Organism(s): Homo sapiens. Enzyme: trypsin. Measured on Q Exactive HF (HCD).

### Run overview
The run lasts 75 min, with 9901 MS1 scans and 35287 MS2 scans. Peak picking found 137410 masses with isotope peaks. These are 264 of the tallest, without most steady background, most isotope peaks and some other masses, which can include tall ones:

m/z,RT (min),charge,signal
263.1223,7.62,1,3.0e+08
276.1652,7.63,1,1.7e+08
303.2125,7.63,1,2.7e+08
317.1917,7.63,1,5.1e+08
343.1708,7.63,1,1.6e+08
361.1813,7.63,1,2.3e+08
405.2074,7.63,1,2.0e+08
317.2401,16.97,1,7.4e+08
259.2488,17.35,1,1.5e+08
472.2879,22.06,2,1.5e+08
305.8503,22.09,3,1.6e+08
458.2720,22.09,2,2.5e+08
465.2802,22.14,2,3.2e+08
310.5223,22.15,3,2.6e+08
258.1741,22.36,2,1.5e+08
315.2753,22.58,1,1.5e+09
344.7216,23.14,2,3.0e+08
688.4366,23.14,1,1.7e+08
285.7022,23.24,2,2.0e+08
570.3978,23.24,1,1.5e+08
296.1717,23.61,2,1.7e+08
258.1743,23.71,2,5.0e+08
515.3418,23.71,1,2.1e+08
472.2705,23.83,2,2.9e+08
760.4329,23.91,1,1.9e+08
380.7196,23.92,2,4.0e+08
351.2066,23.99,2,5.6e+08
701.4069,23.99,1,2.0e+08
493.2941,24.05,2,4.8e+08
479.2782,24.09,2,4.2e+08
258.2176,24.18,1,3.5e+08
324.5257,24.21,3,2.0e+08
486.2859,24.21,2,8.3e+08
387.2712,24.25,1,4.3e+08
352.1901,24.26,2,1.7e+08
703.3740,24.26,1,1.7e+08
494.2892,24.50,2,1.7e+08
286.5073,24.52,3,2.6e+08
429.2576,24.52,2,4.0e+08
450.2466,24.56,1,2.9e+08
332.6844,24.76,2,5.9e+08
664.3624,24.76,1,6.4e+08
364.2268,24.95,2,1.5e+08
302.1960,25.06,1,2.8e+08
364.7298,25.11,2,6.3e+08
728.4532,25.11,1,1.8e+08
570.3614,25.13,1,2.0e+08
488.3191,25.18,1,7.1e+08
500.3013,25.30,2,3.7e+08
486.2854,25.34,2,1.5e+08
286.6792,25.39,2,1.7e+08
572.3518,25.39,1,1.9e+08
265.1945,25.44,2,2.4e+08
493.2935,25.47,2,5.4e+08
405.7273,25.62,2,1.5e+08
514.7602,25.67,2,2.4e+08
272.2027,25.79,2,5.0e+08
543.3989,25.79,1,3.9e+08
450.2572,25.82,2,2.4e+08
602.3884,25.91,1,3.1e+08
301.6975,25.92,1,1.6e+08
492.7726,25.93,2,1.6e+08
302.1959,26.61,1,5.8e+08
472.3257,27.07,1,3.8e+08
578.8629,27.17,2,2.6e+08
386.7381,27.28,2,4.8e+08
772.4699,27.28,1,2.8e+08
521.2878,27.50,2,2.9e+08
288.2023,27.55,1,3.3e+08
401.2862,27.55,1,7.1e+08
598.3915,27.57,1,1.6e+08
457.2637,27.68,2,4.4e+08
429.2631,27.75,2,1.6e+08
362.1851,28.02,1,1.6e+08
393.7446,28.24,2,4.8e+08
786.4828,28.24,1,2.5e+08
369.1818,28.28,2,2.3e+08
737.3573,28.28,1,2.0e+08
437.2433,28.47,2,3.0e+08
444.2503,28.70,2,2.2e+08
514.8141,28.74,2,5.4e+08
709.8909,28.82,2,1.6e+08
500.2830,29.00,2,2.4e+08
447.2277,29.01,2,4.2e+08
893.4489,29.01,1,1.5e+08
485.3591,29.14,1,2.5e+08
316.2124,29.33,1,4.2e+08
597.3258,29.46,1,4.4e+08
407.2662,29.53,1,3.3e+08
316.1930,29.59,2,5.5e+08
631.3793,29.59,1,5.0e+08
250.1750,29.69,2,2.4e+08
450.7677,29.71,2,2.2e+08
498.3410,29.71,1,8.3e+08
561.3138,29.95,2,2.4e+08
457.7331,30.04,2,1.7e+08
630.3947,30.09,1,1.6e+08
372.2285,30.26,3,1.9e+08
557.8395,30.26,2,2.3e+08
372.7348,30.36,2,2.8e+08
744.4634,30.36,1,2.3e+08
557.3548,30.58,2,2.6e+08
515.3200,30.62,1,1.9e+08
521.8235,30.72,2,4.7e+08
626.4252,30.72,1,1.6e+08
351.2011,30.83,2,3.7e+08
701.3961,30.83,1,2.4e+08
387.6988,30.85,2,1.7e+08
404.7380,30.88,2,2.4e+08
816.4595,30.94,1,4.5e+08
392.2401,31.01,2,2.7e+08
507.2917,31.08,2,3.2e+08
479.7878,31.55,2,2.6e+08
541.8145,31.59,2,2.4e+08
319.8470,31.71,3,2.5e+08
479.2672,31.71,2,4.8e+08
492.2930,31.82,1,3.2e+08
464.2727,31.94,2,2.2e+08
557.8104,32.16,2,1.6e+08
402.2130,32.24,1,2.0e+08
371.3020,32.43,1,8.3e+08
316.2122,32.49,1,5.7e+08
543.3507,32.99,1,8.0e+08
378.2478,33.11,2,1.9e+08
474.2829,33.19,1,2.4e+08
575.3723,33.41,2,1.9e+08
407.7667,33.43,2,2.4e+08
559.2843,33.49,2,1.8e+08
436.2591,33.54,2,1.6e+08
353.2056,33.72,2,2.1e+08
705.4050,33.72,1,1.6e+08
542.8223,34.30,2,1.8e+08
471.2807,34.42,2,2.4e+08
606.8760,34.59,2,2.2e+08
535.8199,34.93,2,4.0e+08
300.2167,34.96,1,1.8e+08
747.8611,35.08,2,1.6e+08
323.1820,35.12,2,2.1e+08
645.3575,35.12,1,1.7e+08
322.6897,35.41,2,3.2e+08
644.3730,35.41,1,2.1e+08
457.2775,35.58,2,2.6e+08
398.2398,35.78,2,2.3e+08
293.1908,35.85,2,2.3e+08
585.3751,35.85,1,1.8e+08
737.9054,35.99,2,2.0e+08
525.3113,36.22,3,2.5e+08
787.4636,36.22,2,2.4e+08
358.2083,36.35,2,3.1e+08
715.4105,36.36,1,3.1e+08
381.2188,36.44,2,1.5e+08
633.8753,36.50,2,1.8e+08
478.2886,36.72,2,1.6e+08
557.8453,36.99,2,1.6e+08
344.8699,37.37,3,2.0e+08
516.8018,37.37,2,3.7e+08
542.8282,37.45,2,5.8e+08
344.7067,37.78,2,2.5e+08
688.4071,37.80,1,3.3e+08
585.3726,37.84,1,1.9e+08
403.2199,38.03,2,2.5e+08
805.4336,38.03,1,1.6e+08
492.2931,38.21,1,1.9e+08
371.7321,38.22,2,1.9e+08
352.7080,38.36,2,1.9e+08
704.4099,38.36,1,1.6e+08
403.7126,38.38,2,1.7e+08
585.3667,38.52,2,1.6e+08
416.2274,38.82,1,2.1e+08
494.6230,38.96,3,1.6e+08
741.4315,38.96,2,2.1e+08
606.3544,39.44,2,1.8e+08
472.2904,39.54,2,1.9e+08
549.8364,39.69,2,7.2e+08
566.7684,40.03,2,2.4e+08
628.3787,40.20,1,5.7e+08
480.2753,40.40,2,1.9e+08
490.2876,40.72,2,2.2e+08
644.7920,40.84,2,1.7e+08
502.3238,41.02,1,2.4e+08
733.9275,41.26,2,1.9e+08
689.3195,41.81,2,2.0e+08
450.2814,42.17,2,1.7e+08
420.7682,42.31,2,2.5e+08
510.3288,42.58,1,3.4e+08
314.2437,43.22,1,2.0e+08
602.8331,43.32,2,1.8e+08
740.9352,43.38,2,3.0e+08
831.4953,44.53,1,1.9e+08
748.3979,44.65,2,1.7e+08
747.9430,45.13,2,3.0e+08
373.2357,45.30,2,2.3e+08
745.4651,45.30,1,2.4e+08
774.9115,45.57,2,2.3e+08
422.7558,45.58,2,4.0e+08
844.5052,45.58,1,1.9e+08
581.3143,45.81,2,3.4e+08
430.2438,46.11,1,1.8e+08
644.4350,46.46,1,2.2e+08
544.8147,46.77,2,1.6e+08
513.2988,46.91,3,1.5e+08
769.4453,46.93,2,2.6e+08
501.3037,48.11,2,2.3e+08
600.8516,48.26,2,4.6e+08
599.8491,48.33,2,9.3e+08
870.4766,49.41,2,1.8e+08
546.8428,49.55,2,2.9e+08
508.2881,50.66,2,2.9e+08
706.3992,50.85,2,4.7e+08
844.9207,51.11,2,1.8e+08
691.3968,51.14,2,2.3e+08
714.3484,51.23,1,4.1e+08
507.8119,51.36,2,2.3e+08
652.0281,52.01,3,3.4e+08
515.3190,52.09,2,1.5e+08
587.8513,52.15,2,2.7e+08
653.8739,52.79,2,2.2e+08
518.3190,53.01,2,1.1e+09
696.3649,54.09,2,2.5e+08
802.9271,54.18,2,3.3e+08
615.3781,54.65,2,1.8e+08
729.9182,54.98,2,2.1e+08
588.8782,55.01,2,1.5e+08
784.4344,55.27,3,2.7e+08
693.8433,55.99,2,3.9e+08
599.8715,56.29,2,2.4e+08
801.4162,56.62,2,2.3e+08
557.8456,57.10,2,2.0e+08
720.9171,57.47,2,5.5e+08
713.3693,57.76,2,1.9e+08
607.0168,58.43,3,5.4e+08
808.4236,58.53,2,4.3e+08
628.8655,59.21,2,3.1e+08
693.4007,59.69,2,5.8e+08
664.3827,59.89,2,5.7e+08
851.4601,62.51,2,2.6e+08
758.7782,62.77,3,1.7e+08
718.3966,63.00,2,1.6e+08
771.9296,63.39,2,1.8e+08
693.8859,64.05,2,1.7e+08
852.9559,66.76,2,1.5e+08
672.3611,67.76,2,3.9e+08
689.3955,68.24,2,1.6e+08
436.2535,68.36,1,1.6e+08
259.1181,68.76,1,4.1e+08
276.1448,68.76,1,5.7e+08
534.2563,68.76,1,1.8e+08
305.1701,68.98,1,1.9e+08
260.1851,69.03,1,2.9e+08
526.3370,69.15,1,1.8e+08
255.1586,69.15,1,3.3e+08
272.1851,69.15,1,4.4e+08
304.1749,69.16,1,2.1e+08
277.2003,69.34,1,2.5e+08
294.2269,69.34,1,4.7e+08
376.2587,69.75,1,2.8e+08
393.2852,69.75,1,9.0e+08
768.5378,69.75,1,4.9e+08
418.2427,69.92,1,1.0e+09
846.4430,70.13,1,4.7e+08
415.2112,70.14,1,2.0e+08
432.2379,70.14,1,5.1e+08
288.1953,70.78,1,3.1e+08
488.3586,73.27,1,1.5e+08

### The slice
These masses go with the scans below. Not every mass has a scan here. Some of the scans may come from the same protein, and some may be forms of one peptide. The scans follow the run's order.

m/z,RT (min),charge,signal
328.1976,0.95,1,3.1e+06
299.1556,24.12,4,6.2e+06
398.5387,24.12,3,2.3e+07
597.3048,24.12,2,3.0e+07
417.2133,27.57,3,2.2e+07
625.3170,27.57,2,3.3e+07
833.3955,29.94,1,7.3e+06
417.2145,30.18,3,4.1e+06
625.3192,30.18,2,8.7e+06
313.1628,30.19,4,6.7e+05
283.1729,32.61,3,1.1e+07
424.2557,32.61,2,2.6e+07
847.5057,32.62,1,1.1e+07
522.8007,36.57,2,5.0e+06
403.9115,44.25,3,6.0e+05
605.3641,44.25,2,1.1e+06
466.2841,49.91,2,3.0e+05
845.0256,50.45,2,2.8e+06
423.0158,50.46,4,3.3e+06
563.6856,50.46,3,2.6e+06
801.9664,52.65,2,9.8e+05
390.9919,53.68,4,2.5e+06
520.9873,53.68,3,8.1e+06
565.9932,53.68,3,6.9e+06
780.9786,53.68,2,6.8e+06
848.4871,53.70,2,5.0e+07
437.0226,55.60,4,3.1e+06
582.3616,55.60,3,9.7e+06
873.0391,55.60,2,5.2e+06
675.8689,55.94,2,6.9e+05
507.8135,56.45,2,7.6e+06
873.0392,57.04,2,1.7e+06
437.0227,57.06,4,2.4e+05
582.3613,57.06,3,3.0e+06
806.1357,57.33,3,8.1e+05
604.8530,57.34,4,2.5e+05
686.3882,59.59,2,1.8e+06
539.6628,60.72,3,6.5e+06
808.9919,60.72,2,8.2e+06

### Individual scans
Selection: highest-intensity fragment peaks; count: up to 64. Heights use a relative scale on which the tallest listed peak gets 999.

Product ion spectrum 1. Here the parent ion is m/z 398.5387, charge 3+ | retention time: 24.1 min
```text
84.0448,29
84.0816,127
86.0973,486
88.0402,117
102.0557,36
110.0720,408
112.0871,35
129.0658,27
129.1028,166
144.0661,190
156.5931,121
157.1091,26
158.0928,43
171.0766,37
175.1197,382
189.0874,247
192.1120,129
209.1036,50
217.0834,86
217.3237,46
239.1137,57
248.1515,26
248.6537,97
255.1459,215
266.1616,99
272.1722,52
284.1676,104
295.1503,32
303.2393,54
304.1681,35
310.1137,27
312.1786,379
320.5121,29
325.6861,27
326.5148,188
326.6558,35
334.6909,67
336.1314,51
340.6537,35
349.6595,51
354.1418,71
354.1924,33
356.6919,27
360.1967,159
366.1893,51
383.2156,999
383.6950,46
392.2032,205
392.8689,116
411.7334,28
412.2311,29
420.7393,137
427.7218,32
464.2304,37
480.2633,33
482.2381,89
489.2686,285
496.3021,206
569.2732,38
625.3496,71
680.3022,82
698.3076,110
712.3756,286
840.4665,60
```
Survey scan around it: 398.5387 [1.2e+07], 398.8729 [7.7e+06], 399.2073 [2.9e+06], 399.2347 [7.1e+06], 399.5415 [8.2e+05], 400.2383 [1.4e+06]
Peaks accounted for:
ion	m/z
imm E-18	84.0448
imm K-17	84.0816
imm L/I	86.0973
a1	88.0402
imm E	102.0557
imm H	110.0720
imm R-17	112.0871
y2^2+	156.5931
y1-18	157.1091
y1-17	158.0928
y1	175.1197
a2	189.0874
y3^2+	192.1120
int(AH)	209.1036
b2	217.0834
int(TH)	239.1137
y4^2+	248.6537
int(HK)	266.1616
y2-17	295.1503
y5-18^2+	304.1681
y2	312.1786
y8^3+	326.5148
b3-18	336.1314
b6-18^2+	340.6537
b6^2+	349.6595
b3	354.1418
y6^2+	356.6919
y9^3+	360.1967
y3-17	366.1893
y3	383.2156
precursor-17^3+	392.8689
y7-18^2+	411.7334
y7-18^2+ iso1	412.2311
y7^2+	420.7393
b4-18	464.2304
y8-18^2+	480.2633
b4	482.2381
y8^2+	489.2686
y4	496.3021
b5	569.2732
y5	625.3496
b6-18	680.3022
b6	698.3076
y6	712.3756
y7	840.4665
Candidate: DTHKSEIAHR (99%)
From: Albumin (ALB, P02769, Bos taurus), a common contaminant

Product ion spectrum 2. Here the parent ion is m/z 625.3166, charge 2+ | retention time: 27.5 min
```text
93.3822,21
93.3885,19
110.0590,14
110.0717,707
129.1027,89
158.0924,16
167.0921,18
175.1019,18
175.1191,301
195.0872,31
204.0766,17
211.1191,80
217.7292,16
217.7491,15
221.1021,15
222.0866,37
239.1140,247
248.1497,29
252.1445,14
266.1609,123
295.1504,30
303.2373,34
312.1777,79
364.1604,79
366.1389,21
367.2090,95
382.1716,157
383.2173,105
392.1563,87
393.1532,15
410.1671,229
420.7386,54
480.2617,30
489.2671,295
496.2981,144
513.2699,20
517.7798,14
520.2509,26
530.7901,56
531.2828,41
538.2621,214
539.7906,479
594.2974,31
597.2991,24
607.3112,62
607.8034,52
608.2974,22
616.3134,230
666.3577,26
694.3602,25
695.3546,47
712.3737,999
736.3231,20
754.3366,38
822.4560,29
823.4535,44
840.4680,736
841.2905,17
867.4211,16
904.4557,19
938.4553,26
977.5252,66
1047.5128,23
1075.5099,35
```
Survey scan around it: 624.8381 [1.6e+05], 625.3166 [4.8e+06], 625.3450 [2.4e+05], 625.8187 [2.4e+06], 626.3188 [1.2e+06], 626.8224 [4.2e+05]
Peaks accounted for: nothing assigned
Candidate: unknown

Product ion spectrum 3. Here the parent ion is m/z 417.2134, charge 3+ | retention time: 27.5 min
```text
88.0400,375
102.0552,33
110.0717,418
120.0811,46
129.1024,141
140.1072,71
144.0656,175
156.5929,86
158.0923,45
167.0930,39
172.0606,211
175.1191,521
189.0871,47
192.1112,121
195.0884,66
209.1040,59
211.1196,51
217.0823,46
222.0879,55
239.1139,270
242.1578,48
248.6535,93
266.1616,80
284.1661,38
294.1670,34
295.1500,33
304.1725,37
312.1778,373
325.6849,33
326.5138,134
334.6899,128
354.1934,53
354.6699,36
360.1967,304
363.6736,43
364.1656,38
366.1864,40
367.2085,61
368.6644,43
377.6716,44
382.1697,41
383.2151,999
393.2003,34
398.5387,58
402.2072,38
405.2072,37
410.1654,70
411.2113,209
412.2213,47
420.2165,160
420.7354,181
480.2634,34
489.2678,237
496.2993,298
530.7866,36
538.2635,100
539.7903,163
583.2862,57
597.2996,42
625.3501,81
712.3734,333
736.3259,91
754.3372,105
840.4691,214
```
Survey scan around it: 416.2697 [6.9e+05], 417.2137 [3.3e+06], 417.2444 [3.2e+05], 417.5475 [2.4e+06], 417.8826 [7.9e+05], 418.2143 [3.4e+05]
Peaks accounted for: nothing assigned
Candidate: not identified

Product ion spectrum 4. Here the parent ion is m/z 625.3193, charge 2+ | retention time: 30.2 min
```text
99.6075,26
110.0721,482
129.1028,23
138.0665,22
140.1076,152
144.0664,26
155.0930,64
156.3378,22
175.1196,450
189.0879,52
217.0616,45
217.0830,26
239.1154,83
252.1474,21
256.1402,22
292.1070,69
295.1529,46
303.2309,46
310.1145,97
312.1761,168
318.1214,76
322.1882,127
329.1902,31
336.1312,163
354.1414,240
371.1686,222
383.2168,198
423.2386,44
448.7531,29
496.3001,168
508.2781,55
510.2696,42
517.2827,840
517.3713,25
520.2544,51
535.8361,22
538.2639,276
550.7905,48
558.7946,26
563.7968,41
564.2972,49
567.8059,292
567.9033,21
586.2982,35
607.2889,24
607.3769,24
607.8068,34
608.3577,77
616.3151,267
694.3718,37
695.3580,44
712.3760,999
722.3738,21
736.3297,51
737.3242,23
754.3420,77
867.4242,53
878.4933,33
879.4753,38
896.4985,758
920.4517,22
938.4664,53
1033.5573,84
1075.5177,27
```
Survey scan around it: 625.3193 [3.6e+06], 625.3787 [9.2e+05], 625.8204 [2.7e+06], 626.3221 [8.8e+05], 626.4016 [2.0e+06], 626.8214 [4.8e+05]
Relative to scan 1, this peptide measures about 56.03 Da heavier. Shared peaks include scan 1's b2, b3, y1, y2, y3, y4 and y6. Shifted by that mass, divided by the ion's charge: scan 1's b4 to 538.2639, b6 to 754.3420, y7 to 896.4985, y7^2+ to 448.7531, y8^2+ to 517.2827.
Peaks accounted for:
ion	m/z
imm H	110.0721
y1	175.1196
a2	189.0879
b2	217.0830
int(TH)	239.1154
y2-17	295.1529
y2	312.1761
int(HK[Propionyl])	322.1882
b3-18	336.1312
b3	354.1414
y3	383.2168
int(THK[Propionyl])	423.2386
y7^2+	448.7531
y4	496.3001
y8-18^2+	508.2781
a4	510.2696
y8^2+	517.2827
b4-18	520.2544
b4	538.2639
y9^2+	567.8059
b5-18	607.2889
precursor-18^2+	616.3151
y6-18	694.3718
y6	712.3760
b6-18	736.3297
b6	754.3420
b7	867.4242
y7-18	878.4933
y7-17	879.4753
y7	896.4985
b8-18	920.4517
b8	938.4664
y8	1033.5573
b9	1075.5177
Candidate: DTHK[Propionyl]SEIAHR (90%)
From: Albumin (ALB, P02769, Bos taurus), a common contaminant

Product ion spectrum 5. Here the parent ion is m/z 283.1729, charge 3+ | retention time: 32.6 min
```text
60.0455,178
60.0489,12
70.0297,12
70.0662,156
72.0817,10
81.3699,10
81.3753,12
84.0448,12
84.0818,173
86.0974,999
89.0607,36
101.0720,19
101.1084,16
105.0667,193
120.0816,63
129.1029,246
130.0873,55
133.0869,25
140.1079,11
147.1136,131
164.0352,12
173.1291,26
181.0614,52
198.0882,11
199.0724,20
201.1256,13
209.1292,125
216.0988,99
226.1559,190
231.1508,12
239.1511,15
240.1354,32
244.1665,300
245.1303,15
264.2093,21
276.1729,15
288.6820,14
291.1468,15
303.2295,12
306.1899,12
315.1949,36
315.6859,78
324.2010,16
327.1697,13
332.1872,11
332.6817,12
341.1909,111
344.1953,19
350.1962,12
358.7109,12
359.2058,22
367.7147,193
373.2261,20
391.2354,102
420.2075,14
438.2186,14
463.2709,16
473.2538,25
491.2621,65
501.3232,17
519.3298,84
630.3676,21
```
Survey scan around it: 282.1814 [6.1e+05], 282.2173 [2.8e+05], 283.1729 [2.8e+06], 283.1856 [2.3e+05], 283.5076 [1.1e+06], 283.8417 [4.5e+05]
Peaks accounted for:
ion	m/z
imm S	60.0455
imm P	70.0662
imm Q-17	84.0448
imm K-17	84.0818
imm L/I	86.0974
imm Q	101.0720
imm K	101.1084
imm F	120.0816
y1-18	129.1029
y1-17	130.0873
y1	147.1136
a2	173.1291
int(SQ-18)	198.0882
b2	201.1256
int(SQ)	216.0988
y2-18	226.1559
y2	244.1665
int(FP)	245.1303
int(KF)	276.1729
y5-17^2+	315.6859
y5^2+	324.2010
int(SQK)	344.1953
y6-18^2+	358.7109
y6-17^2+	359.2058
y6^2+	367.7147
y3-18	373.2261
y3	391.2354
int(SQKF)	491.2621
y4-18	501.3232
y4	519.3298
y5-17	630.3676
Candidate: LSQKFPK (99%)
From: Albumin (ALB, P02769, Bos taurus), a common contaminant

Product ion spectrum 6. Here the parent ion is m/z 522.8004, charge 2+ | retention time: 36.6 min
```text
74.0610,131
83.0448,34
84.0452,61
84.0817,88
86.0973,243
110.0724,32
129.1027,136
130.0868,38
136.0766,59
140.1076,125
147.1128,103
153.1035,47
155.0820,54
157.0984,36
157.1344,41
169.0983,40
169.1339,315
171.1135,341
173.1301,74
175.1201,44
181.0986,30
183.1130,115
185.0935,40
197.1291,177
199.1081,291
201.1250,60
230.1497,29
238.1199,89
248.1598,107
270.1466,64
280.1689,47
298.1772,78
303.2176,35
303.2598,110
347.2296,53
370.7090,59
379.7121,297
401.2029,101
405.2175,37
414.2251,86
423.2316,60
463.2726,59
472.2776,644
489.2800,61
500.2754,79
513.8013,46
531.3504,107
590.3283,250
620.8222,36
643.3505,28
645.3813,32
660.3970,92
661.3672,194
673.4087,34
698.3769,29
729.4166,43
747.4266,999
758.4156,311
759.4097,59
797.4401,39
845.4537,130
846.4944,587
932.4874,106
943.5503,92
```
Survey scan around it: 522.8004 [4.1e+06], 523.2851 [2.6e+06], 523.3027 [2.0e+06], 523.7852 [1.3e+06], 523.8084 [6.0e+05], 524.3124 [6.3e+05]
Peaks accounted for:
ion	m/z
a1	74.0610
imm E-18	84.0452
imm K-17	84.0817
y1-18	129.1027
y1-17	130.0868
y1	147.1128
int(PV-28)	169.1339
a2	171.1135
int(VT-28)	173.1301
b2-18	181.0986
int(VT-18)	183.1130
int(PV)	197.1291
b2	199.1081
int(VT)	201.1250
y2-18	230.1497
y2	248.1598
b3-18	280.1689
b3	298.1772
y3	347.2296
int(SEK[Propionyl])	401.2029
y8-18^2+	463.2726
y8^2+	472.2776
int(VSEK[Propionyl])	500.2754
precursor-18^2+	513.8013
y4	531.3504
y5	660.3970
b6	698.3769
y6-18	729.4166
y6	747.4266
b7	797.4401
y7	846.4944
y8	943.5503
Candidate: TPVSEK[Propionyl]VTK (90%)
From: Albumin (ALB, P02769, Bos taurus), a common contaminant

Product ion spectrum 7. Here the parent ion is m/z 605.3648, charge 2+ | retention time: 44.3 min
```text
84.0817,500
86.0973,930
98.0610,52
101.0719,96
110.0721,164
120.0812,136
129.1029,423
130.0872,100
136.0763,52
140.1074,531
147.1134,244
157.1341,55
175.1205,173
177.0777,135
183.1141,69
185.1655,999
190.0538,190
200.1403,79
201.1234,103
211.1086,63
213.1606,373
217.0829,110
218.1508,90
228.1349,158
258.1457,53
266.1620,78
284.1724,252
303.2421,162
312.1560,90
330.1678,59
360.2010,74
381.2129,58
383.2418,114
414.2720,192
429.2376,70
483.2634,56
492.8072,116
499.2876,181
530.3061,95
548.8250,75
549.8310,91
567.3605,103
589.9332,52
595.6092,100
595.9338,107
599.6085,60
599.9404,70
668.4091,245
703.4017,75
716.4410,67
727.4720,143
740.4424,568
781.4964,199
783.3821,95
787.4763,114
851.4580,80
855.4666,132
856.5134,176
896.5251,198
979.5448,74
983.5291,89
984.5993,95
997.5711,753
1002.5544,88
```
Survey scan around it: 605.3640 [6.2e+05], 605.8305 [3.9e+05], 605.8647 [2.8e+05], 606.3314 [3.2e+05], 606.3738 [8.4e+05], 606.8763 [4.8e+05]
Peaks accounted for:
ion	m/z
imm K-17	84.0817
imm L/I	86.0973
imm H	110.0721
y1-18	129.1029
y1-17	130.0872
y1	147.1134
int(VT-18)	183.1141
a2	185.1655
int(VT)	201.1234
b2	213.1606
int(TD)	217.0829
y2-18	266.1620
y2	284.1724
int(TDL-18)	312.1560
int(TDL)	330.1678
y3	383.2418
b4	429.2376
y8^2+	499.2876
y9^2+	548.8250
y4	567.3605
y5	668.4091
y6	781.4964
y7	896.5251
y8	997.5711
Candidate: LVTDLTK[Propionyl]VHK (90%)
From: Albumin (ALB, P02769, Bos taurus), a common contaminant

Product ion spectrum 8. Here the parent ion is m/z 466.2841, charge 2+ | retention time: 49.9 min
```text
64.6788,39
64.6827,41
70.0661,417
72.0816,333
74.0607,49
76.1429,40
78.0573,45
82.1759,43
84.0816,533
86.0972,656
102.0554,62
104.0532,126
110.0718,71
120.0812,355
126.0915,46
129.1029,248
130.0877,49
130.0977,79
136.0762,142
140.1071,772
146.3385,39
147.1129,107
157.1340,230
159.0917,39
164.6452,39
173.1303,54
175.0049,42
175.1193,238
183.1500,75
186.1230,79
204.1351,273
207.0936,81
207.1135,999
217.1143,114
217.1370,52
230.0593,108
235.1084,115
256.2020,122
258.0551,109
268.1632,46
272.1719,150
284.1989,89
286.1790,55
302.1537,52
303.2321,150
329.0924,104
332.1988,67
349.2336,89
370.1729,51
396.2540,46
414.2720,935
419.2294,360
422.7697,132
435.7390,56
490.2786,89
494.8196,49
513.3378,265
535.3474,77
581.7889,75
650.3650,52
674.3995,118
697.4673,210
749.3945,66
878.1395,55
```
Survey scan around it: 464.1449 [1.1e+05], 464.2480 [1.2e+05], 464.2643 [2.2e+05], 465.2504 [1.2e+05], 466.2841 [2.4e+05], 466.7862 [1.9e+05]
Peaks accounted for:
ion	m/z
imm P	70.0661
imm V	72.0816
imm K-17	84.0816
imm L/I	86.0972
imm F	120.0812
y1-18	129.1029
y1-17	130.0877
y1	147.1129
y2-18	186.1230
y2	204.1351
a2	207.1135
b2	235.1084
int(K[Propionyl]V-28)	256.2020
int(K[Propionyl]V)	284.1989
int(FK[Propionyl])	332.1988
y6^2+	349.2336
y4	414.2720
b3	419.2294
y7^2+	422.7697
y5	513.3378
y6	697.4673
Candidate: SFK[Propionyl]VPLGK (90%)
From: Abasic site processing protein HMCES (HMCES, Q96FZ2)

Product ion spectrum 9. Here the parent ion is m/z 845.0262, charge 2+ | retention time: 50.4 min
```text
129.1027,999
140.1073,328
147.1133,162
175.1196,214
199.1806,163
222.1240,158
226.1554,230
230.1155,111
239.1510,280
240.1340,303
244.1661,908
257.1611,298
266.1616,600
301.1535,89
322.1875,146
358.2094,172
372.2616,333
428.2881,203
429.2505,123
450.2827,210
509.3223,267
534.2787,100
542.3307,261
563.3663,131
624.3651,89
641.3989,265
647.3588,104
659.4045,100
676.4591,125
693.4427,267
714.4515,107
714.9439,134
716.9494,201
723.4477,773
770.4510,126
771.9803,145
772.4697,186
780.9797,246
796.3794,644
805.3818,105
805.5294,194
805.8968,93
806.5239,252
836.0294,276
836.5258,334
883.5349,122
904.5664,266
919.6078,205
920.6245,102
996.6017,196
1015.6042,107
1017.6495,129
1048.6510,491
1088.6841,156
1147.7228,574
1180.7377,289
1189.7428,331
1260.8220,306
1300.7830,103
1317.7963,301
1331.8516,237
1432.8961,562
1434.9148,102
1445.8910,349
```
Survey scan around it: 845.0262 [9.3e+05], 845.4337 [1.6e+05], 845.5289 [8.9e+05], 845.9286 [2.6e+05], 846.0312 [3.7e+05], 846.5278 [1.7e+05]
Peaks accounted for:
ion	m/z
y1-18	129.1027
y1	147.1133
y2-18	226.1554
int(QT)	230.1155
b2-18	239.1510
b2-17	240.1340
y2	244.1661
b2	257.1611
int(HK)	266.1616
int(QTA)	301.1535
int(K[Propionyl]H)	322.1875
b3	358.2094
y3	372.2616
b4	429.2505
int(K[Propionyl]HK)	450.2827
y4	509.3223
b5	542.3307
int(LK[Propionyl]HK)	563.3663
b6-17	624.3651
b6	641.3989
b11^2+	659.4045
y5	693.4427
b12-18^2+	714.4515
b12-17^2+	714.9439
y12^2+	716.9494
b12^2+	723.4477
b7	770.4510
b13^2+	771.9803
y13-17^2+	772.4697
y13^2+	780.9797
y6	806.5239
precursor-18^2+	836.0294
precursor-17^2+	836.5258
b8	883.5349
y7	919.6078
b9	996.6017
y8	1048.6510
y9	1147.7228
b10	1180.7377
y10	1260.8220
b11-17	1300.7830
b11	1317.7963
y11	1331.8516
y12	1432.8961
b12	1445.8910
Candidate: KQTALVELLK[Propionyl]HKPK (90%)
From: Albumin (ALB, P02769, Bos taurus), a common contaminant

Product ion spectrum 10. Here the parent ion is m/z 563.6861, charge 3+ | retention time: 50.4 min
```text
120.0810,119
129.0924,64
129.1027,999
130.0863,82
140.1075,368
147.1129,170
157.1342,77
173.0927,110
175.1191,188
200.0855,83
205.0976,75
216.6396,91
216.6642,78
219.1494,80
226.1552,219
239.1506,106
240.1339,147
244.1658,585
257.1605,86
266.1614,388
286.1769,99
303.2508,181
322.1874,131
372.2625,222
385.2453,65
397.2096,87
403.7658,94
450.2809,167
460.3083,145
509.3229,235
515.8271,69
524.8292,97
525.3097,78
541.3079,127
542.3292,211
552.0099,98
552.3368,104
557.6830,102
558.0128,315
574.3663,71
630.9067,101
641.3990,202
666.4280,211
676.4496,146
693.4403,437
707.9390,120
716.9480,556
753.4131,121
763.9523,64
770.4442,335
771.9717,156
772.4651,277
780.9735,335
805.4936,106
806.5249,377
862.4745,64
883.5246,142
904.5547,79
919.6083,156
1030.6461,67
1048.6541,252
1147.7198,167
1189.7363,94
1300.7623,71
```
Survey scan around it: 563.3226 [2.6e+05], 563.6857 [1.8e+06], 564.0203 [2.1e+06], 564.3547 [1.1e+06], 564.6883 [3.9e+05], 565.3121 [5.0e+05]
Same neutral mass as scan 9, at another charge and at about the same time. Shared peaks include that scan's y4, y5, y6, y7, y8, y9, y12^2+ and y13^2+.
Peaks accounted for:
ion	m/z
b2-18^2+	120.0810
y1-18	129.1027
y1-17	130.0863
y1	147.1129
int(TA)	173.0927
y2-18	226.1552
b2-18	239.1506
b2-17	240.1339
y2	244.1658
b2	257.1605
int(HK)	266.1614
int(TAL)	286.1769
int(K[Propionyl]H)	322.1874
y3	372.2625
int(TALV)	385.2453
y6^2+	403.7658
int(K[Propionyl]HK)	450.2809
y7^2+	460.3083
y4	509.3229
y8-18^2+	515.8271
y8^2+	524.8292
b5	542.3292
precursor-18^3+	557.6830
precursor-17^3+	558.0128
y9^2+	574.3663
y10^2+	630.9067
b6	641.3990
y11^2+	666.4280
y5	693.4403
y12-18^2+	707.9390
y12^2+	716.9480
b7-17	753.4131
b7	770.4442
b13^2+	771.9717
y13-17^2+	772.4651
y13^2+	780.9735
y6	806.5249
b8	883.5246
y7	919.6083
y8-18	1030.6461
y8	1048.6541
y9	1147.7198
b11-17	1300.7623
Candidate: KQTALVELLK[Propionyl]HKPK (90%)
From: Albumin (ALB, P02769, Bos taurus), a common contaminant

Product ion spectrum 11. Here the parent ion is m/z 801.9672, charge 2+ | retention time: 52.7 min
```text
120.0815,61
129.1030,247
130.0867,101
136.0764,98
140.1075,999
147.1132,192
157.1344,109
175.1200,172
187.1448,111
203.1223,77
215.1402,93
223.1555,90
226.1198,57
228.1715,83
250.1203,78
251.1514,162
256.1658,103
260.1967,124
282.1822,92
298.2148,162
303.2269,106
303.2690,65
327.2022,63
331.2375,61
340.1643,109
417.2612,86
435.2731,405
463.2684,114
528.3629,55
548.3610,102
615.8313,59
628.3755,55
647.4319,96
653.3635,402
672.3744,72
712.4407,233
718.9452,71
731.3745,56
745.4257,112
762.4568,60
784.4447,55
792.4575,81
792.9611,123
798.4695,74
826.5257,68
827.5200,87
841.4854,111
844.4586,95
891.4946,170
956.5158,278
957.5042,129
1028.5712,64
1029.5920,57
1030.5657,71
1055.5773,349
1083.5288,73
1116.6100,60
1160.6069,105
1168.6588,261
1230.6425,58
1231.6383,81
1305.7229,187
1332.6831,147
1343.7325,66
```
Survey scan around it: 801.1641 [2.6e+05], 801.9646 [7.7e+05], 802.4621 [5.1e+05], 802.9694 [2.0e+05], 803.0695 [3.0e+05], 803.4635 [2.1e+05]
Peaks accounted for:
ion	m/z
y1-18	129.1030
y1-17	130.0867
y1	147.1132
int(HL-28)	223.1555
int(PQ)	226.1198
int(HL)	251.1514
y2	260.1967
b2	298.2148
int(PQN)	340.1643
b3-18	417.2612
b3	435.2731
b4	548.3610
b10^2+	615.8313
b5	647.4319
y11^2+	653.3635
b11^2+	672.3744
y6	712.4407
y12^2+	745.4257
b6	762.4568
precursor-18^2+	792.9611
y7	841.4854
b7	891.4946
y8	956.5158
y9	1055.5773
b9	1116.6100
y10	1168.6588
b10	1230.6425
b10 iso1	1231.6383
y11	1305.7229
b11	1343.7325
Candidate: LK[Propionyl]HLVDEPQNLIK (90%)
From: Albumin (ALB, P02769, Bos taurus), a common contaminant

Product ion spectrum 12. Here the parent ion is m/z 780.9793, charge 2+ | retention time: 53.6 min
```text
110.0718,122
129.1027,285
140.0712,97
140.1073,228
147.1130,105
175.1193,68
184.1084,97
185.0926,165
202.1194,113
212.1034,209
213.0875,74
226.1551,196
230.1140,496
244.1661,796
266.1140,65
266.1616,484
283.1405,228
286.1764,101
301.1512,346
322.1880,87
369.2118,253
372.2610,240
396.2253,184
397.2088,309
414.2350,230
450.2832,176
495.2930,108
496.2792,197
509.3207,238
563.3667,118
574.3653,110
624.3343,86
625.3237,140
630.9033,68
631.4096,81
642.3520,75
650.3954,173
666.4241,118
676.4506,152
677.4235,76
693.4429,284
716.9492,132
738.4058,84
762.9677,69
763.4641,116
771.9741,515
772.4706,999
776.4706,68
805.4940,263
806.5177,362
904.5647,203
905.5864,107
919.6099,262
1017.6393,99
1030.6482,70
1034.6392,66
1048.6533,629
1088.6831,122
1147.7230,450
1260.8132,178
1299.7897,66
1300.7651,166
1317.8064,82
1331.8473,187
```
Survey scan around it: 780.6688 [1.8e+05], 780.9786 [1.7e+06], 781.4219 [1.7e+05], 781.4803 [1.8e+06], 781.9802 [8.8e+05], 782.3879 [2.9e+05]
Compared with scan 10, the neutral mass is about 128.09 Da lighter. Recurring here: that scan's y5, y7, y8, y9, y9^2+, y10^2+, y11^2+ and y12^2+. Shifted by that mass: scan 10's b5 to 414.2350 (b4 here), b7 to 642.3520 (b6 here).
Peaks accounted for:
ion	m/z
imm H	110.0718
y1-18	129.1027
y1	147.1130
a2	202.1194
b2-18	212.1034
b2-17	213.0875
y2-18	226.1551
b2	230.1140
y2	244.1661
int(HK)	266.1616
b3-18	283.1405
int(TAL)	286.1764
b3	301.1512
int(K[Propionyl]H)	322.1880
y3	372.2610
b4-18	396.2253
b4-17	397.2088
b4	414.2350
int(K[Propionyl]HK)	450.2832
b5-18	495.2930
b5-17	496.2792
y4	509.3207
int(LK[Propionyl]HK)	563.3667
y9^2+	574.3653
b6-18	624.3343
b6-17	625.3237
y10^2+	630.9033
y10^2+ iso1	631.4096
b6	642.3520
b11-18^2+	650.3954
y11^2+	666.4241
y5	693.4429
y12^2+	716.9492
b7-17	738.4058
precursor-18^2+	771.9741
precursor-17^2+	772.4706
y7	919.6099
y8-18	1030.6482
y8	1048.6533
y9	1147.7230
y10	1260.8132
b11-18	1299.7897
b11-17	1300.7651
y11	1331.8473
Candidate: QTALVELLK[Propionyl]HKPK (90%)
From: Albumin (ALB, P02769, Bos taurus), a common contaminant

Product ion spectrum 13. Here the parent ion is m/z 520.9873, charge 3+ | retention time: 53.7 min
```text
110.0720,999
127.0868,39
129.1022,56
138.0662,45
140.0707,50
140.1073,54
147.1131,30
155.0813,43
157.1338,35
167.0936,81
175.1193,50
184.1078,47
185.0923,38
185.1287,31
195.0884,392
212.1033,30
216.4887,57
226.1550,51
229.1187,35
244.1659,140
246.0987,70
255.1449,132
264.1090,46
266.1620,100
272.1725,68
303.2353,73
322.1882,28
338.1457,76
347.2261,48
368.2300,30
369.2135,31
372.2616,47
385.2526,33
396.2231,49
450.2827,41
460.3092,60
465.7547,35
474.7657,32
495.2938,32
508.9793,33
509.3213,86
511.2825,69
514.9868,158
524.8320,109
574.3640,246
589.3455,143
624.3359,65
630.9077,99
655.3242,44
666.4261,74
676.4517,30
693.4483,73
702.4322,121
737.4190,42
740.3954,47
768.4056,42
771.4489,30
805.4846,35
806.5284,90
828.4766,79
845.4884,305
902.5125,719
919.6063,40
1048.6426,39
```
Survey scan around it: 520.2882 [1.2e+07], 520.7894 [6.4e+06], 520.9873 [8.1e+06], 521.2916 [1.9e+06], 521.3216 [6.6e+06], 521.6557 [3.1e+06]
The same neutral mass as scan 12, in a different charge state and at about the same time. Shared peaks include scan 12's y3, y4, y5, y7, y8, y9^2+, y10^2+ and y11^2+.
Peaks accounted for:
ion	m/z
imm H	110.0720
y1-18	129.1022
y1	147.1131
int(AL-28)	157.1338
int(AL)	185.1287
b2-18	212.1033
y2-18	226.1550
int(VE)	229.1187
y2	244.1659
int(HK)	266.1620
int(K[Propionyl]H)	322.1882
y5^2+	347.2261
y3	372.2616
b4-18	396.2231
int(K[Propionyl]HK)	450.2827
y7^2+	460.3092
b5-18	495.2938
y4	509.3213
precursor-18^3+	514.9868
y8^2+	524.8320
y9^2+	574.3640
b6-18	624.3359
y10^2+	630.9077
y11^2+	666.4261
y5	693.4483
b7-18	737.4190
y6	806.5284
y7	919.6063
y8	1048.6426
Candidate: QTALVELLK[Propionyl]HKPK (90%)
From: Albumin (ALB, P02769, Bos taurus), a common contaminant

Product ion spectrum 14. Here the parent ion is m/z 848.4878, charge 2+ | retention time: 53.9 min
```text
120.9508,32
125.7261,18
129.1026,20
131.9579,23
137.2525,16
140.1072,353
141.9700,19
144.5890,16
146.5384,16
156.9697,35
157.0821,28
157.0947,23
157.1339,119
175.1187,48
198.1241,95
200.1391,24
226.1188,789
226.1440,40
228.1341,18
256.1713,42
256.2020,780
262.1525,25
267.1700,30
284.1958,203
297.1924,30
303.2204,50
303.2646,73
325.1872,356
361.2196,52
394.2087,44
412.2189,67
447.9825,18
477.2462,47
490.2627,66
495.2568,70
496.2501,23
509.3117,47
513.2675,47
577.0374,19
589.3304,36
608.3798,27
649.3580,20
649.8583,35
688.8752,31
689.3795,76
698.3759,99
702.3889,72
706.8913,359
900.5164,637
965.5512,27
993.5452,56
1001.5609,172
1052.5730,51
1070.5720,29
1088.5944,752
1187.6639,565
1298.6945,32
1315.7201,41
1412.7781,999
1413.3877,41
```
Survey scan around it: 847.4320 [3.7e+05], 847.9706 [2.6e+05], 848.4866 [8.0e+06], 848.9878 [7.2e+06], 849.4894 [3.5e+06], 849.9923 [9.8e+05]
Peaks accounted for:
ion	m/z
a1	157.1339
y1	175.1187
int(PQ-28)	198.1241
int(QV-28)	200.1391
int(PQ)	226.1188
int(QV)	228.1341
a2	256.2020
y2	262.1525
b2-17	267.1700
b2	284.1958
int(VPQ)	325.1872
y3	361.2196
int(PQVS)	412.2189
y4	490.2627
b4	509.3117
int(PQVST)	513.2675
y5	589.3304
b5	608.3798
y12-18^2+	649.3580
y12-17^2+	649.8583
y13-17^2+	698.3759
y13^2+	706.8913
y8	900.5164
y9	1001.5609
y10-18	1070.5720
y10	1088.5944
y11	1187.6639
y12-17	1298.6945
y12	1315.7201
y13	1412.7781
Candidate: K[Propionyl]VPQVSTPTLVEVSR (85%); or another sequence or form (15%)
From: Albumin (ALB, P02769, Bos taurus), a common contaminant

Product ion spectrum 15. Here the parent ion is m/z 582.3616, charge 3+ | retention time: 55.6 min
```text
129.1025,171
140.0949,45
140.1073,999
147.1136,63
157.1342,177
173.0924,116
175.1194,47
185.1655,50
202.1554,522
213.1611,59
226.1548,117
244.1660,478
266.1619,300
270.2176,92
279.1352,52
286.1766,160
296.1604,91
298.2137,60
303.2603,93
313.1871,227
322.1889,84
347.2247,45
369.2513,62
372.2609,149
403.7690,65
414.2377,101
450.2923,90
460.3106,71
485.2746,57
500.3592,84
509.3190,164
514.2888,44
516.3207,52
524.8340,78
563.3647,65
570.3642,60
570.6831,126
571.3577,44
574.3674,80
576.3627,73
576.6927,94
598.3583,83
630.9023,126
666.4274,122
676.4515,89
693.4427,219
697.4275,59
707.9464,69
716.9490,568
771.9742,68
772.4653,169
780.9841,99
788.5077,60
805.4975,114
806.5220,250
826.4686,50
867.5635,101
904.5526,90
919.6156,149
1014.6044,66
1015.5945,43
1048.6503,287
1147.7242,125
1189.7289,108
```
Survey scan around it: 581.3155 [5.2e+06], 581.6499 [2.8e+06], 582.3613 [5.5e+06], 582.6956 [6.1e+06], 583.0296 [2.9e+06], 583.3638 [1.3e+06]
Against scan 9, the neutral mass is about 56.03 Da heavier. Recurring here: that scan's y4, y5, y6, y7, y8, y9, y12^2+ and y13^2+. Shifted by that mass: scan 9's b2 to 313.1871, b3 to 414.2377, b4 to 485.2746, b5 to 598.3583, b6 to 697.4275.
Peaks accounted for:
ion	m/z
y1-18	129.1025
y1	147.1136
a1	157.1342
int(TA)	173.0924
int(LV-28)	185.1655
int(LV)	213.1611
y2-18	226.1548
y2	244.1660
int(HK)	266.1619
int(LK[Propionyl]-28)	270.2176
int(TAL)	286.1766
b2-17	296.1604
int(LK[Propionyl])	298.2137
b2	313.1871
int(K[Propionyl]H)	322.1889
y5^2+	347.2247
y3	372.2609
y6^2+	403.7690
b3	414.2377
y7^2+	460.3106
b4	485.2746
y4	509.3190
y8-17^2+	516.3207
y8^2+	524.8340
int(LK[Propionyl]HK)	563.3647
a5	570.3642
y9^2+	574.3674
precursor-18^3+	576.3627
precursor-17^3+	576.6927
b5	598.3583
y10^2+	630.9023
y11^2+	666.4274
y5	693.4427
b6	697.4275
y12-18^2+	707.9464
y12^2+	716.9490
y13-18^2+	771.9742
y13-17^2+	772.4653
y13^2+	780.9841
y6	806.5220
b7	826.4686
y7	919.6156
y8	1048.6503
y9	1147.7242
Candidate: K[Propionyl]QTALVELLK[Propionyl]HKPK (85%); or another sequence or form (15%)
From: Albumin (ALB, P02769, Bos taurus), a common contaminant

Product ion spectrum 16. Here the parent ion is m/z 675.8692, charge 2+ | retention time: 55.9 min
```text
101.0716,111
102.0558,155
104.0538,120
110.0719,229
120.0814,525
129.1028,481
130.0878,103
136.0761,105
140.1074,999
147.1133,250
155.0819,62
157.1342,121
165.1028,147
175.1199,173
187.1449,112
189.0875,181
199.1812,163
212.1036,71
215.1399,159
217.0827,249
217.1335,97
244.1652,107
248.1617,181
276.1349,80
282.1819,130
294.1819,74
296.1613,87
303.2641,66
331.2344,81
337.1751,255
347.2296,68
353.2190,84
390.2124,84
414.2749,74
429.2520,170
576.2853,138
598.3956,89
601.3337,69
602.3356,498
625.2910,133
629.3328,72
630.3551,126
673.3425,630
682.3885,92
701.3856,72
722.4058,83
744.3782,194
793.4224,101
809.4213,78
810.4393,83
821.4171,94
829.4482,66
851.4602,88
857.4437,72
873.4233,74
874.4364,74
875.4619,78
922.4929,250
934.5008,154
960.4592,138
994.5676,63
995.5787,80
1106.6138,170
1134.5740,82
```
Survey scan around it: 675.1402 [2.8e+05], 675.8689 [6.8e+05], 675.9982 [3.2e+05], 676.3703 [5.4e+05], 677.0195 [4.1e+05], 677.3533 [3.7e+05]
Peaks accounted for:
ion	m/z
imm E	102.0558
imm F	120.0814
y1-18	129.1028
y1-17	130.0878
y1	147.1133
a2	217.1335
y2	248.1617
y3	347.2296
int(PK[Propionyl]A)	353.2190
b3	429.2520
a5	601.3337
y10^2+	602.3356
b5	629.3328
y6	722.4058
y7	851.4602
b7	875.4619
y8	922.4929
y9	1106.6138
Candidate: FPK[Propionyl]AEFVEVTK (90%)
From: Albumin (ALB, P02769, Bos taurus), a common contaminant

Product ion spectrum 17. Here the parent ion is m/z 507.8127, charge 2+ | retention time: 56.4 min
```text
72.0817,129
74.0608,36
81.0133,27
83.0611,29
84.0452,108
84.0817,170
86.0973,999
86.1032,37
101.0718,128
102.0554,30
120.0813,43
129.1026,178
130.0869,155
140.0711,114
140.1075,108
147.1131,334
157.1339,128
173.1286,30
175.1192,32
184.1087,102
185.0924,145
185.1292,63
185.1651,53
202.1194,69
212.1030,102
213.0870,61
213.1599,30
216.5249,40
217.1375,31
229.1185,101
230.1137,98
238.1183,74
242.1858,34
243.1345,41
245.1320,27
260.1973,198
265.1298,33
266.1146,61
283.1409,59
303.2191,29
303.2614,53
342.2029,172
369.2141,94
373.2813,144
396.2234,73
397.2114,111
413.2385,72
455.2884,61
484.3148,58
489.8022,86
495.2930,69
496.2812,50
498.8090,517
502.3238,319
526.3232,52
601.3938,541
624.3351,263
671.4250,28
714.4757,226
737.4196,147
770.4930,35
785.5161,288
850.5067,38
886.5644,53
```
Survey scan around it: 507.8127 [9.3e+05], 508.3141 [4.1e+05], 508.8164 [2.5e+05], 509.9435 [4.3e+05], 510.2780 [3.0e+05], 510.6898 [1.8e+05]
Against scan 13, this peptide measures about 546.33 Da lighter. The peaks in common include scan 13's y1. Moved by the same mass: that scan's y6 to 260.1973 (y2 here), y7 to 373.2813 (y3 here), y8 to 502.3238 (y4 here).
Peaks accounted for:
ion	m/z
imm V	72.0817
imm T	74.0608
imm E-18	84.0452
imm K-17	84.0817
imm L/I	86.0973
a1	101.0718
imm E	102.0554
y1-18	129.1026
y1-17	130.0869
y1	147.1131
int(AL-28)	157.1339
int(AL)	185.1292
int(LV-28)	185.1651
a2	202.1194
b2-18	212.1030
b2-17	213.0870
int(LV)	213.1599
int(VE)	229.1185
b2	230.1137
y2-18	242.1858
int(EL)	243.1345
y2	260.1973
b3-18	283.1409
int(LVE)	342.2029
y3	373.2813
b4-18	396.2234
b4-17	397.2114
int(ALVE)	413.2385
int(LVEL)	455.2884
y4-18	484.3148
b5-18	495.2930
b5-17	496.2812
precursor-18^2+	498.8090
y4	502.3238
y5	601.3938
b6-18	624.3351
y6	714.4757
b7-18	737.4196
y7	785.5161
b8-18	850.5067
y8	886.5644
Candidate: QTALVELLK (99%)
From: Albumin (ALB, P02769, Bos taurus), a common contaminant

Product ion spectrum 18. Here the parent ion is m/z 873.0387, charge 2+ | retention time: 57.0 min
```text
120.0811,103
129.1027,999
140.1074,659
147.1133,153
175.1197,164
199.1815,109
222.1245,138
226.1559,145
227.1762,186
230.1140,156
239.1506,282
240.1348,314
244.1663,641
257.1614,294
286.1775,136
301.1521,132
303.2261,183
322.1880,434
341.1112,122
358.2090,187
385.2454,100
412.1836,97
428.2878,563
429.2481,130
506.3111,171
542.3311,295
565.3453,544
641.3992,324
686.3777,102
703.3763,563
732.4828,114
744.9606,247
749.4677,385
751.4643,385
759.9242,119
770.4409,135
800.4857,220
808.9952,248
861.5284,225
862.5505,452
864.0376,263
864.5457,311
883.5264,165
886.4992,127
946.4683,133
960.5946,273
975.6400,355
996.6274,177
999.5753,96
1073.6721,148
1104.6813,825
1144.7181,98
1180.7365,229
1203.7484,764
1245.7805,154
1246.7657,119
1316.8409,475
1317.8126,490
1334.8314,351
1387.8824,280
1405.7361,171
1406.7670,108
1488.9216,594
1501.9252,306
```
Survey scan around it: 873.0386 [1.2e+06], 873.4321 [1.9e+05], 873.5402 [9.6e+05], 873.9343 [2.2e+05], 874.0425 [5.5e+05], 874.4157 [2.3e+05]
Relative to scan 9, the neutral mass is about 56.02 Da heavier. Recurring here: scan 9's b4, b5, b6, b7, b8, b10, y1 and y2. Moved by the same mass, divided by the ion's charge: scan 9's b12 to 1501.9252, b12^2+ to 751.4643, y3 to 428.2878, y4 to 565.3453, y5 to 749.4677.
Peaks accounted for:
ion	m/z
y1-18	129.1027
y1	147.1133
int(LL-28)	199.1815
y2-18	226.1559
int(LL)	227.1762
int(QT)	230.1140
b2-18	239.1506
b2-17	240.1348
y2	244.1663
b2	257.1614
int(TAL)	286.1775
int(QTA)	301.1521
int(K[Propionyl]H)	322.1880
b3	358.2090
int(TALV)	385.2454
y3	428.2878
b4	429.2481
int(K[Propionyl]HK[Propionyl])	506.3111
b5	542.3311
y4	565.3453
b6	641.3992
y12^2+	744.9606
y5	749.4677
b12^2+	751.4643
b7	770.4409
y13-17^2+	800.4857
y13^2+	808.9952
y6	862.5505
precursor-18^2+	864.0376
precursor-18^2+ iso1	864.5457
b8	883.5264
y7	975.6400
y8	1104.6813
b10	1180.7365
y9	1203.7484
y10	1316.8409
y11	1387.8824
y12	1488.9216
b12	1501.9252
Candidate: KQTALVELLK[Propionyl]HK[Propionyl]PK (90%)
From: Albumin (ALB, P02769, Bos taurus), a common contaminant

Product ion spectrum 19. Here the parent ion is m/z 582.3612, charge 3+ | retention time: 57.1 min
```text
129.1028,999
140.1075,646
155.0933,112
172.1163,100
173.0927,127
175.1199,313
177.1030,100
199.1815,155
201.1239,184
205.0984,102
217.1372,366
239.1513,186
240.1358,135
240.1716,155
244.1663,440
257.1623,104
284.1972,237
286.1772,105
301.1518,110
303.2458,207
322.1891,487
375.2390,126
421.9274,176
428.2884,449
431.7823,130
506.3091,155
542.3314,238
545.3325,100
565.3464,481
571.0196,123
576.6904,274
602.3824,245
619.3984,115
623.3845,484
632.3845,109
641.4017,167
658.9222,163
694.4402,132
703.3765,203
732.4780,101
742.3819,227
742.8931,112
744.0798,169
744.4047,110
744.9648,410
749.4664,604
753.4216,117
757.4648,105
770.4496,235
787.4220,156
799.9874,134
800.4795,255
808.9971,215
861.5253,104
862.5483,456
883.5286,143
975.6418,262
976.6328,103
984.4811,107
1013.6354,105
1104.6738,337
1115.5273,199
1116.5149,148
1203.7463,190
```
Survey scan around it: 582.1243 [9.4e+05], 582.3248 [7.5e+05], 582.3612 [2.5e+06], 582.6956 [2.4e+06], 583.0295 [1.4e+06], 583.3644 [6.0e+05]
Same neutral mass as scan 18, in a different charge state and at about the same time. Recurring here: that scan's y4, y5, y6, y7, y8, y9, y12^2+ and y13^2+.
Peaks accounted for:
ion	m/z
y1-18	129.1028
int(TA)	173.0927
b2-18	239.1513
b2-17	240.1358
y2	244.1663
b2	257.1623
int(ALV)	284.1972
int(TAL)	286.1772
int(QTA)	301.1518
int(K[Propionyl]H)	322.1891
y5^2+	375.2390
y3	428.2884
y6^2+	431.7823
int(K[Propionyl]HK[Propionyl])	506.3091
b5	542.3314
y4	565.3464
precursor-17^3+	576.6904
y9^2+	602.3824
int(LK[Propionyl]HK[Propionyl])	619.3984
b6-18	623.3845
b6	641.4017
y10^2+	658.9222
y11^2+	694.4402
y12^2+	744.9648
y5	749.4664
b7-17	753.4216
b7	770.4496
b13^2+	799.9874
y13-17^2+	800.4795
y13^2+	808.9971
y6	862.5483
b8	883.5286
y7	975.6418
y8	1104.6738
y9	1203.7463
Candidate: KQTALVELLK[Propionyl]HK[Propionyl]PK (90%)
From: Albumin (ALB, P02769, Bos taurus), a common contaminant

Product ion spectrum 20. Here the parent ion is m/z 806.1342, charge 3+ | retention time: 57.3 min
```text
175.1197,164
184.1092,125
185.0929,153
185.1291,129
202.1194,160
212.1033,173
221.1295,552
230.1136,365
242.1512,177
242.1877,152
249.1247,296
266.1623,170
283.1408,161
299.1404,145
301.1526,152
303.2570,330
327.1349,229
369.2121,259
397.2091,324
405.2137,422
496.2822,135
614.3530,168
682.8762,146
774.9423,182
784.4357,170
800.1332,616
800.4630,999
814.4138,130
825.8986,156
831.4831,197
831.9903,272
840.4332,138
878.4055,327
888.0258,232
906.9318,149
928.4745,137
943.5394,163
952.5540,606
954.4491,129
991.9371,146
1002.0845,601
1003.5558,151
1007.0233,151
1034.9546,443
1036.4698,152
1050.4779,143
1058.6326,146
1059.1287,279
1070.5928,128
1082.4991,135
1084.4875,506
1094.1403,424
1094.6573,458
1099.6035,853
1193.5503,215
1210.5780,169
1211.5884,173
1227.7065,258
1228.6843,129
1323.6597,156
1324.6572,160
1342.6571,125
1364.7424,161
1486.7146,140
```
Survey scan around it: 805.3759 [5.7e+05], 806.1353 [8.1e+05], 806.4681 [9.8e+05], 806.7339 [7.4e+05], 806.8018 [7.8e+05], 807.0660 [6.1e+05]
Relative to scan 12, the neutral mass is about 855.44 Da heavier. The peaks in common include that scan's b2 and b3. Moved by the same mass, divided by the ion's charge: scan 12's y2 to 1099.6035 (y9 here), y3 to 1227.7065 (y10 here), y4 to 1364.7424 (y11 here), y9^2+ to 1002.0845 (y16^2+ here), y10^2+ to 1058.6326 (y17^2+ here).
Peaks accounted for:
ion	m/z
y1-18	185.1291
a2	202.1194
b2-18	212.1033
b2	230.1136
int(QL)	242.1512
int(HK)	266.1623
b3-18	283.1408
b3	301.1526
b4-17	397.2091
b5-17	496.2822
y10^2+	614.3530
y11^2+	682.8762
y12^2+	774.9423
precursor-18^3+	800.1332
precursor-17^3+	800.4630
y13^2+	831.4831
y13^2+ iso1	831.9903
y14^2+	888.0258
y15-18^2+	943.5394
y15^2+	952.5540
y16^2+	1002.0845
y17^2+	1058.6326
y17^2+ iso1	1059.1287
y18^2+	1094.1403
y9	1099.6035
y10	1227.7065
y11	1364.7424
Candidate: QTALVELLK[Propionyl]HKPKATEEQLK[Propionyl] (90%)
From: Albumin (ALB, P02769, Bos taurus), a common contaminant

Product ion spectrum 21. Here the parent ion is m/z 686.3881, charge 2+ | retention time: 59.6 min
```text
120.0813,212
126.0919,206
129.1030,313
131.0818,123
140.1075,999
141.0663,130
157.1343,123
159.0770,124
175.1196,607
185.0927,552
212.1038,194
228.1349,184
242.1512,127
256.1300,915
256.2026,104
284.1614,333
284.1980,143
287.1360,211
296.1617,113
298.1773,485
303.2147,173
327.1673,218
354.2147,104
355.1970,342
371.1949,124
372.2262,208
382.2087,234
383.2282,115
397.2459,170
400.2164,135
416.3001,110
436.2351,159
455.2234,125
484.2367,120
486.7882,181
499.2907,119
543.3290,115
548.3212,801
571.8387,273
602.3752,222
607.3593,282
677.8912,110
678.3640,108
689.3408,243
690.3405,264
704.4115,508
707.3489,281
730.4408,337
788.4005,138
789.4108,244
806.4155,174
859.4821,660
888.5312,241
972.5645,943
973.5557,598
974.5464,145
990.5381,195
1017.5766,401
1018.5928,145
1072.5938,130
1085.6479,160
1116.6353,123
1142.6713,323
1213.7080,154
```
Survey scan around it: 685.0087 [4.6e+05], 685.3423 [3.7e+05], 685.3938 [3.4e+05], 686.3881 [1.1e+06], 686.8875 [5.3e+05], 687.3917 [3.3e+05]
Peaks accounted for:
ion	m/z
a2	131.0818
b2-18	141.0663
b2	159.0770
y1	175.1196
b3-18	212.1038
int(AGL)	242.1512
int(GLL)	284.1980
b4	287.1360
y2	303.2147
int(LEQ)	371.1949
a5	372.2262
b5-18	382.2087
b5	400.2164
y3	416.3001
y7^2+	486.7882
y8^2+	543.3290
y9^2+	571.8387
y4	602.3752
y10^2+	607.3593
y5	730.4408
y6	859.4821
y7	972.5645
y8	1085.6479
y9	1142.6713
y10	1213.7080
Candidate: GTAGLLEQWLKR (99%)
From: Abasic site processing protein HMCES (HMCES, Q96FZ2)

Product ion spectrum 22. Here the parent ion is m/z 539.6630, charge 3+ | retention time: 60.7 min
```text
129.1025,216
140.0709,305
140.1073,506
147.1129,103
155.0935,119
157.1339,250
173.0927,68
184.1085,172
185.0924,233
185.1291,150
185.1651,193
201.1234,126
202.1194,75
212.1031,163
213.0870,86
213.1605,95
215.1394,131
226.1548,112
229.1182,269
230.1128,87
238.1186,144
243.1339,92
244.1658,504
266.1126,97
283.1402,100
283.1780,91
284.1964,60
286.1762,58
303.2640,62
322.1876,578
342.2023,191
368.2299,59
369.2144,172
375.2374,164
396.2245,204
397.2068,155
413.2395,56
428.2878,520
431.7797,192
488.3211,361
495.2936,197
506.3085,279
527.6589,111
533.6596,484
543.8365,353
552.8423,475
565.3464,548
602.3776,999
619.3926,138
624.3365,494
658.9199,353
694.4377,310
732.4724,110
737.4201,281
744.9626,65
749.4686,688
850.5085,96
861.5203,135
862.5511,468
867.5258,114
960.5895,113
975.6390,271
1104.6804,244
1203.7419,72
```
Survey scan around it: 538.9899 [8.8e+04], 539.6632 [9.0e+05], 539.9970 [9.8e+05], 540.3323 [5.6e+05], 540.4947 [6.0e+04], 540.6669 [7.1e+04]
Against scan 12, this peptide measures about 56.02 Da heavier. Recurring here: that scan's b2, y1 and y2. Moved by the same mass: that scan's y3 to 428.2878, y4 to 565.3464, y5 to 749.4686, y7 to 975.6390, y8 to 1104.6804.
Peaks accounted for:
ion	m/z
y1-18	129.1025
y1	147.1129
int(AL-28)	157.1339
int(TA)	173.0927
int(AL)	185.1291
int(LV-28)	185.1651
int(VE-28)	201.1234
a2	202.1194
b2-18	212.1031
b2-17	213.0870
int(LV)	213.1605
int(EL-28)	215.1394
y2-18	226.1548
int(VE)	229.1182
b2	230.1128
int(EL)	243.1339
y2	244.1658
b3-18	283.1402
y4^2+	283.1780
int(ALV)	284.1964
int(TAL)	286.1762
int(K[Propionyl]H)	322.1876
int(LVE)	342.2023
y5^2+	375.2374
b4-18	396.2245
b4-17	397.2068
int(ALVE)	413.2395
y3	428.2878
y6^2+	431.7797
y7^2+	488.3211
b5-18	495.2936
int(K[Propionyl]HK[Propionyl])	506.3085
precursor-18^3+	533.6596
y8-18^2+	543.8365
y8^2+	552.8423
y4	565.3464
y9^2+	602.3776
int(LK[Propionyl]HK[Propionyl])	619.3926
b6-18	624.3365
y10^2+	658.9199
y11^2+	694.4377
b7-18	737.4201
y12^2+	744.9626
y5	749.4686
b8-18	850.5085
y6	862.5511
y7	975.6390
y8	1104.6804
y9	1203.7419
Candidate: QTALVELLK[Propionyl]HK[Propionyl]PK (90%)
From: Albumin (ALB, P02769, Bos taurus), a common contaminant

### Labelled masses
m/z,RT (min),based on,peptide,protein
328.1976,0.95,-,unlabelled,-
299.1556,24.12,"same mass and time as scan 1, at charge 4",DTHKSEIAHR,"ALB of Bos taurus, a contaminant"
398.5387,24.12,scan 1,DTHKSEIAHR,"ALB of Bos taurus, a contaminant"
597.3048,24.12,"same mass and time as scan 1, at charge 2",DTHKSEIAHR,"ALB of Bos taurus, a contaminant"
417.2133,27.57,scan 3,unlabelled,-
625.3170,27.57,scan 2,unlabelled,-
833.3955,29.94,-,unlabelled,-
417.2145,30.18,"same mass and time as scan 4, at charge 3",DTHK[Propionyl]SEIAHR,"ALB of Bos taurus, a contaminant"
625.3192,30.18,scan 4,DTHK[Propionyl]SEIAHR,"ALB of Bos taurus, a contaminant"
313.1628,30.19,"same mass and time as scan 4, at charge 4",DTHK[Propionyl]SEIAHR,"ALB of Bos taurus, a contaminant"
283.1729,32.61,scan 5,LSQKFPK,"ALB of Bos taurus, a contaminant"
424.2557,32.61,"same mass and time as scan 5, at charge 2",LSQKFPK,"ALB of Bos taurus, a contaminant"
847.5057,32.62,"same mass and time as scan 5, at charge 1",LSQKFPK,"ALB of Bos taurus, a contaminant"
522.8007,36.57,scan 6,TPVSEK[Propionyl]VTK,"ALB of Bos taurus, a contaminant"
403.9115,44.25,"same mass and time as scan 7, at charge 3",LVTDLTK[Propionyl]VHK,"ALB of Bos taurus, a contaminant"
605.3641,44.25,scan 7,LVTDLTK[Propionyl]VHK,"ALB of Bos taurus, a contaminant"
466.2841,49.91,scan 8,SFK[Propionyl]VPLGK,HMCES
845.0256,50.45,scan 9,KQTALVELLK[Propionyl]HKPK,"ALB of Bos taurus, a contaminant"
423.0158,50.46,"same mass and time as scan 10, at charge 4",KQTALVELLK[Propionyl]HKPK,"ALB of Bos taurus, a contaminant"
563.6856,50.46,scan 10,KQTALVELLK[Propionyl]HKPK,"ALB of Bos taurus, a contaminant"
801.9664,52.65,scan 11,LK[Propionyl]HLVDEPQNLIK,"ALB of Bos taurus, a contaminant"
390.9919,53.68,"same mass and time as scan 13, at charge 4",QTALVELLK[Propionyl]HKPK,"ALB of Bos taurus, a contaminant"
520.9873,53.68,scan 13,QTALVELLK[Propionyl]HKPK,"ALB of Bos taurus, a contaminant"
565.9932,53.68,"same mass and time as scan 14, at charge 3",K[Propionyl]VPQVSTPTLVEVSR,"ALB of Bos taurus, a contaminant"
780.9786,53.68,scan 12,QTALVELLK[Propionyl]HKPK,"ALB of Bos taurus, a contaminant"
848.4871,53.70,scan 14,K[Propionyl]VPQVSTPTLVEVSR,"ALB of Bos taurus, a contaminant"
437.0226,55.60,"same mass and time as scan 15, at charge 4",K[Propionyl]QTALVELLK[Propionyl]HKPK,"ALB of Bos taurus, a contaminant"
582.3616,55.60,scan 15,K[Propionyl]QTALVELLK[Propionyl]HKPK,"ALB of Bos taurus, a contaminant"
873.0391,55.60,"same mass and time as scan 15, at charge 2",K[Propionyl]QTALVELLK[Propionyl]HKPK,"ALB of Bos taurus, a contaminant"
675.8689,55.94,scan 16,FPK[Propionyl]AEFVEVTK,"ALB of Bos taurus, a contaminant"
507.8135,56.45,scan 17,QTALVELLK,"ALB of Bos taurus, a contaminant"
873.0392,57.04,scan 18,KQTALVELLK[Propionyl]HK[Propionyl]PK,"ALB of Bos taurus, a contaminant"
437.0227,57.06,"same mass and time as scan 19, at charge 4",KQTALVELLK[Propionyl]HK[Propionyl]PK,"ALB of Bos taurus, a contaminant"
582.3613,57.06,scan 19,KQTALVELLK[Propionyl]HK[Propionyl]PK,"ALB of Bos taurus, a contaminant"
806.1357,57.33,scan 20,QTALVELLK[Propionyl]HKPKATEEQLK[Propionyl],"ALB of Bos taurus, a contaminant"
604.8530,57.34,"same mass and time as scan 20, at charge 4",QTALVELLK[Propionyl]HKPKATEEQLK[Propionyl],"ALB of Bos taurus, a contaminant"
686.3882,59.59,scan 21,GTAGLLEQWLKR,HMCES
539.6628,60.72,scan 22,QTALVELLK[Propionyl]HK[Propionyl]PK,"ALB of Bos taurus, a contaminant"
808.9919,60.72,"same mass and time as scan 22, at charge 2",QTALVELLK[Propionyl]HK[Propionyl]PK,"ALB of Bos taurus, a contaminant"

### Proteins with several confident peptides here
- Scans 1, 4, 5, 6, 7, 9, 10, 11, 12, 13, 14, 15, 16, 17, 18, 19, 20 and 22: 11 peptides of Albumin (ALB, P02769, Bos taurus), a common contaminant. These scans cover residues 25-34, 242-266, 400-412, 437-451, 490-498 and 548-568 of its 607 residues.
- Scans 8 and 21: 2 peptides of Abasic site processing protein HMCES (HMCES, Q96FZ2). These scans cover residues 107-114 and 329-340 of its 354 residues.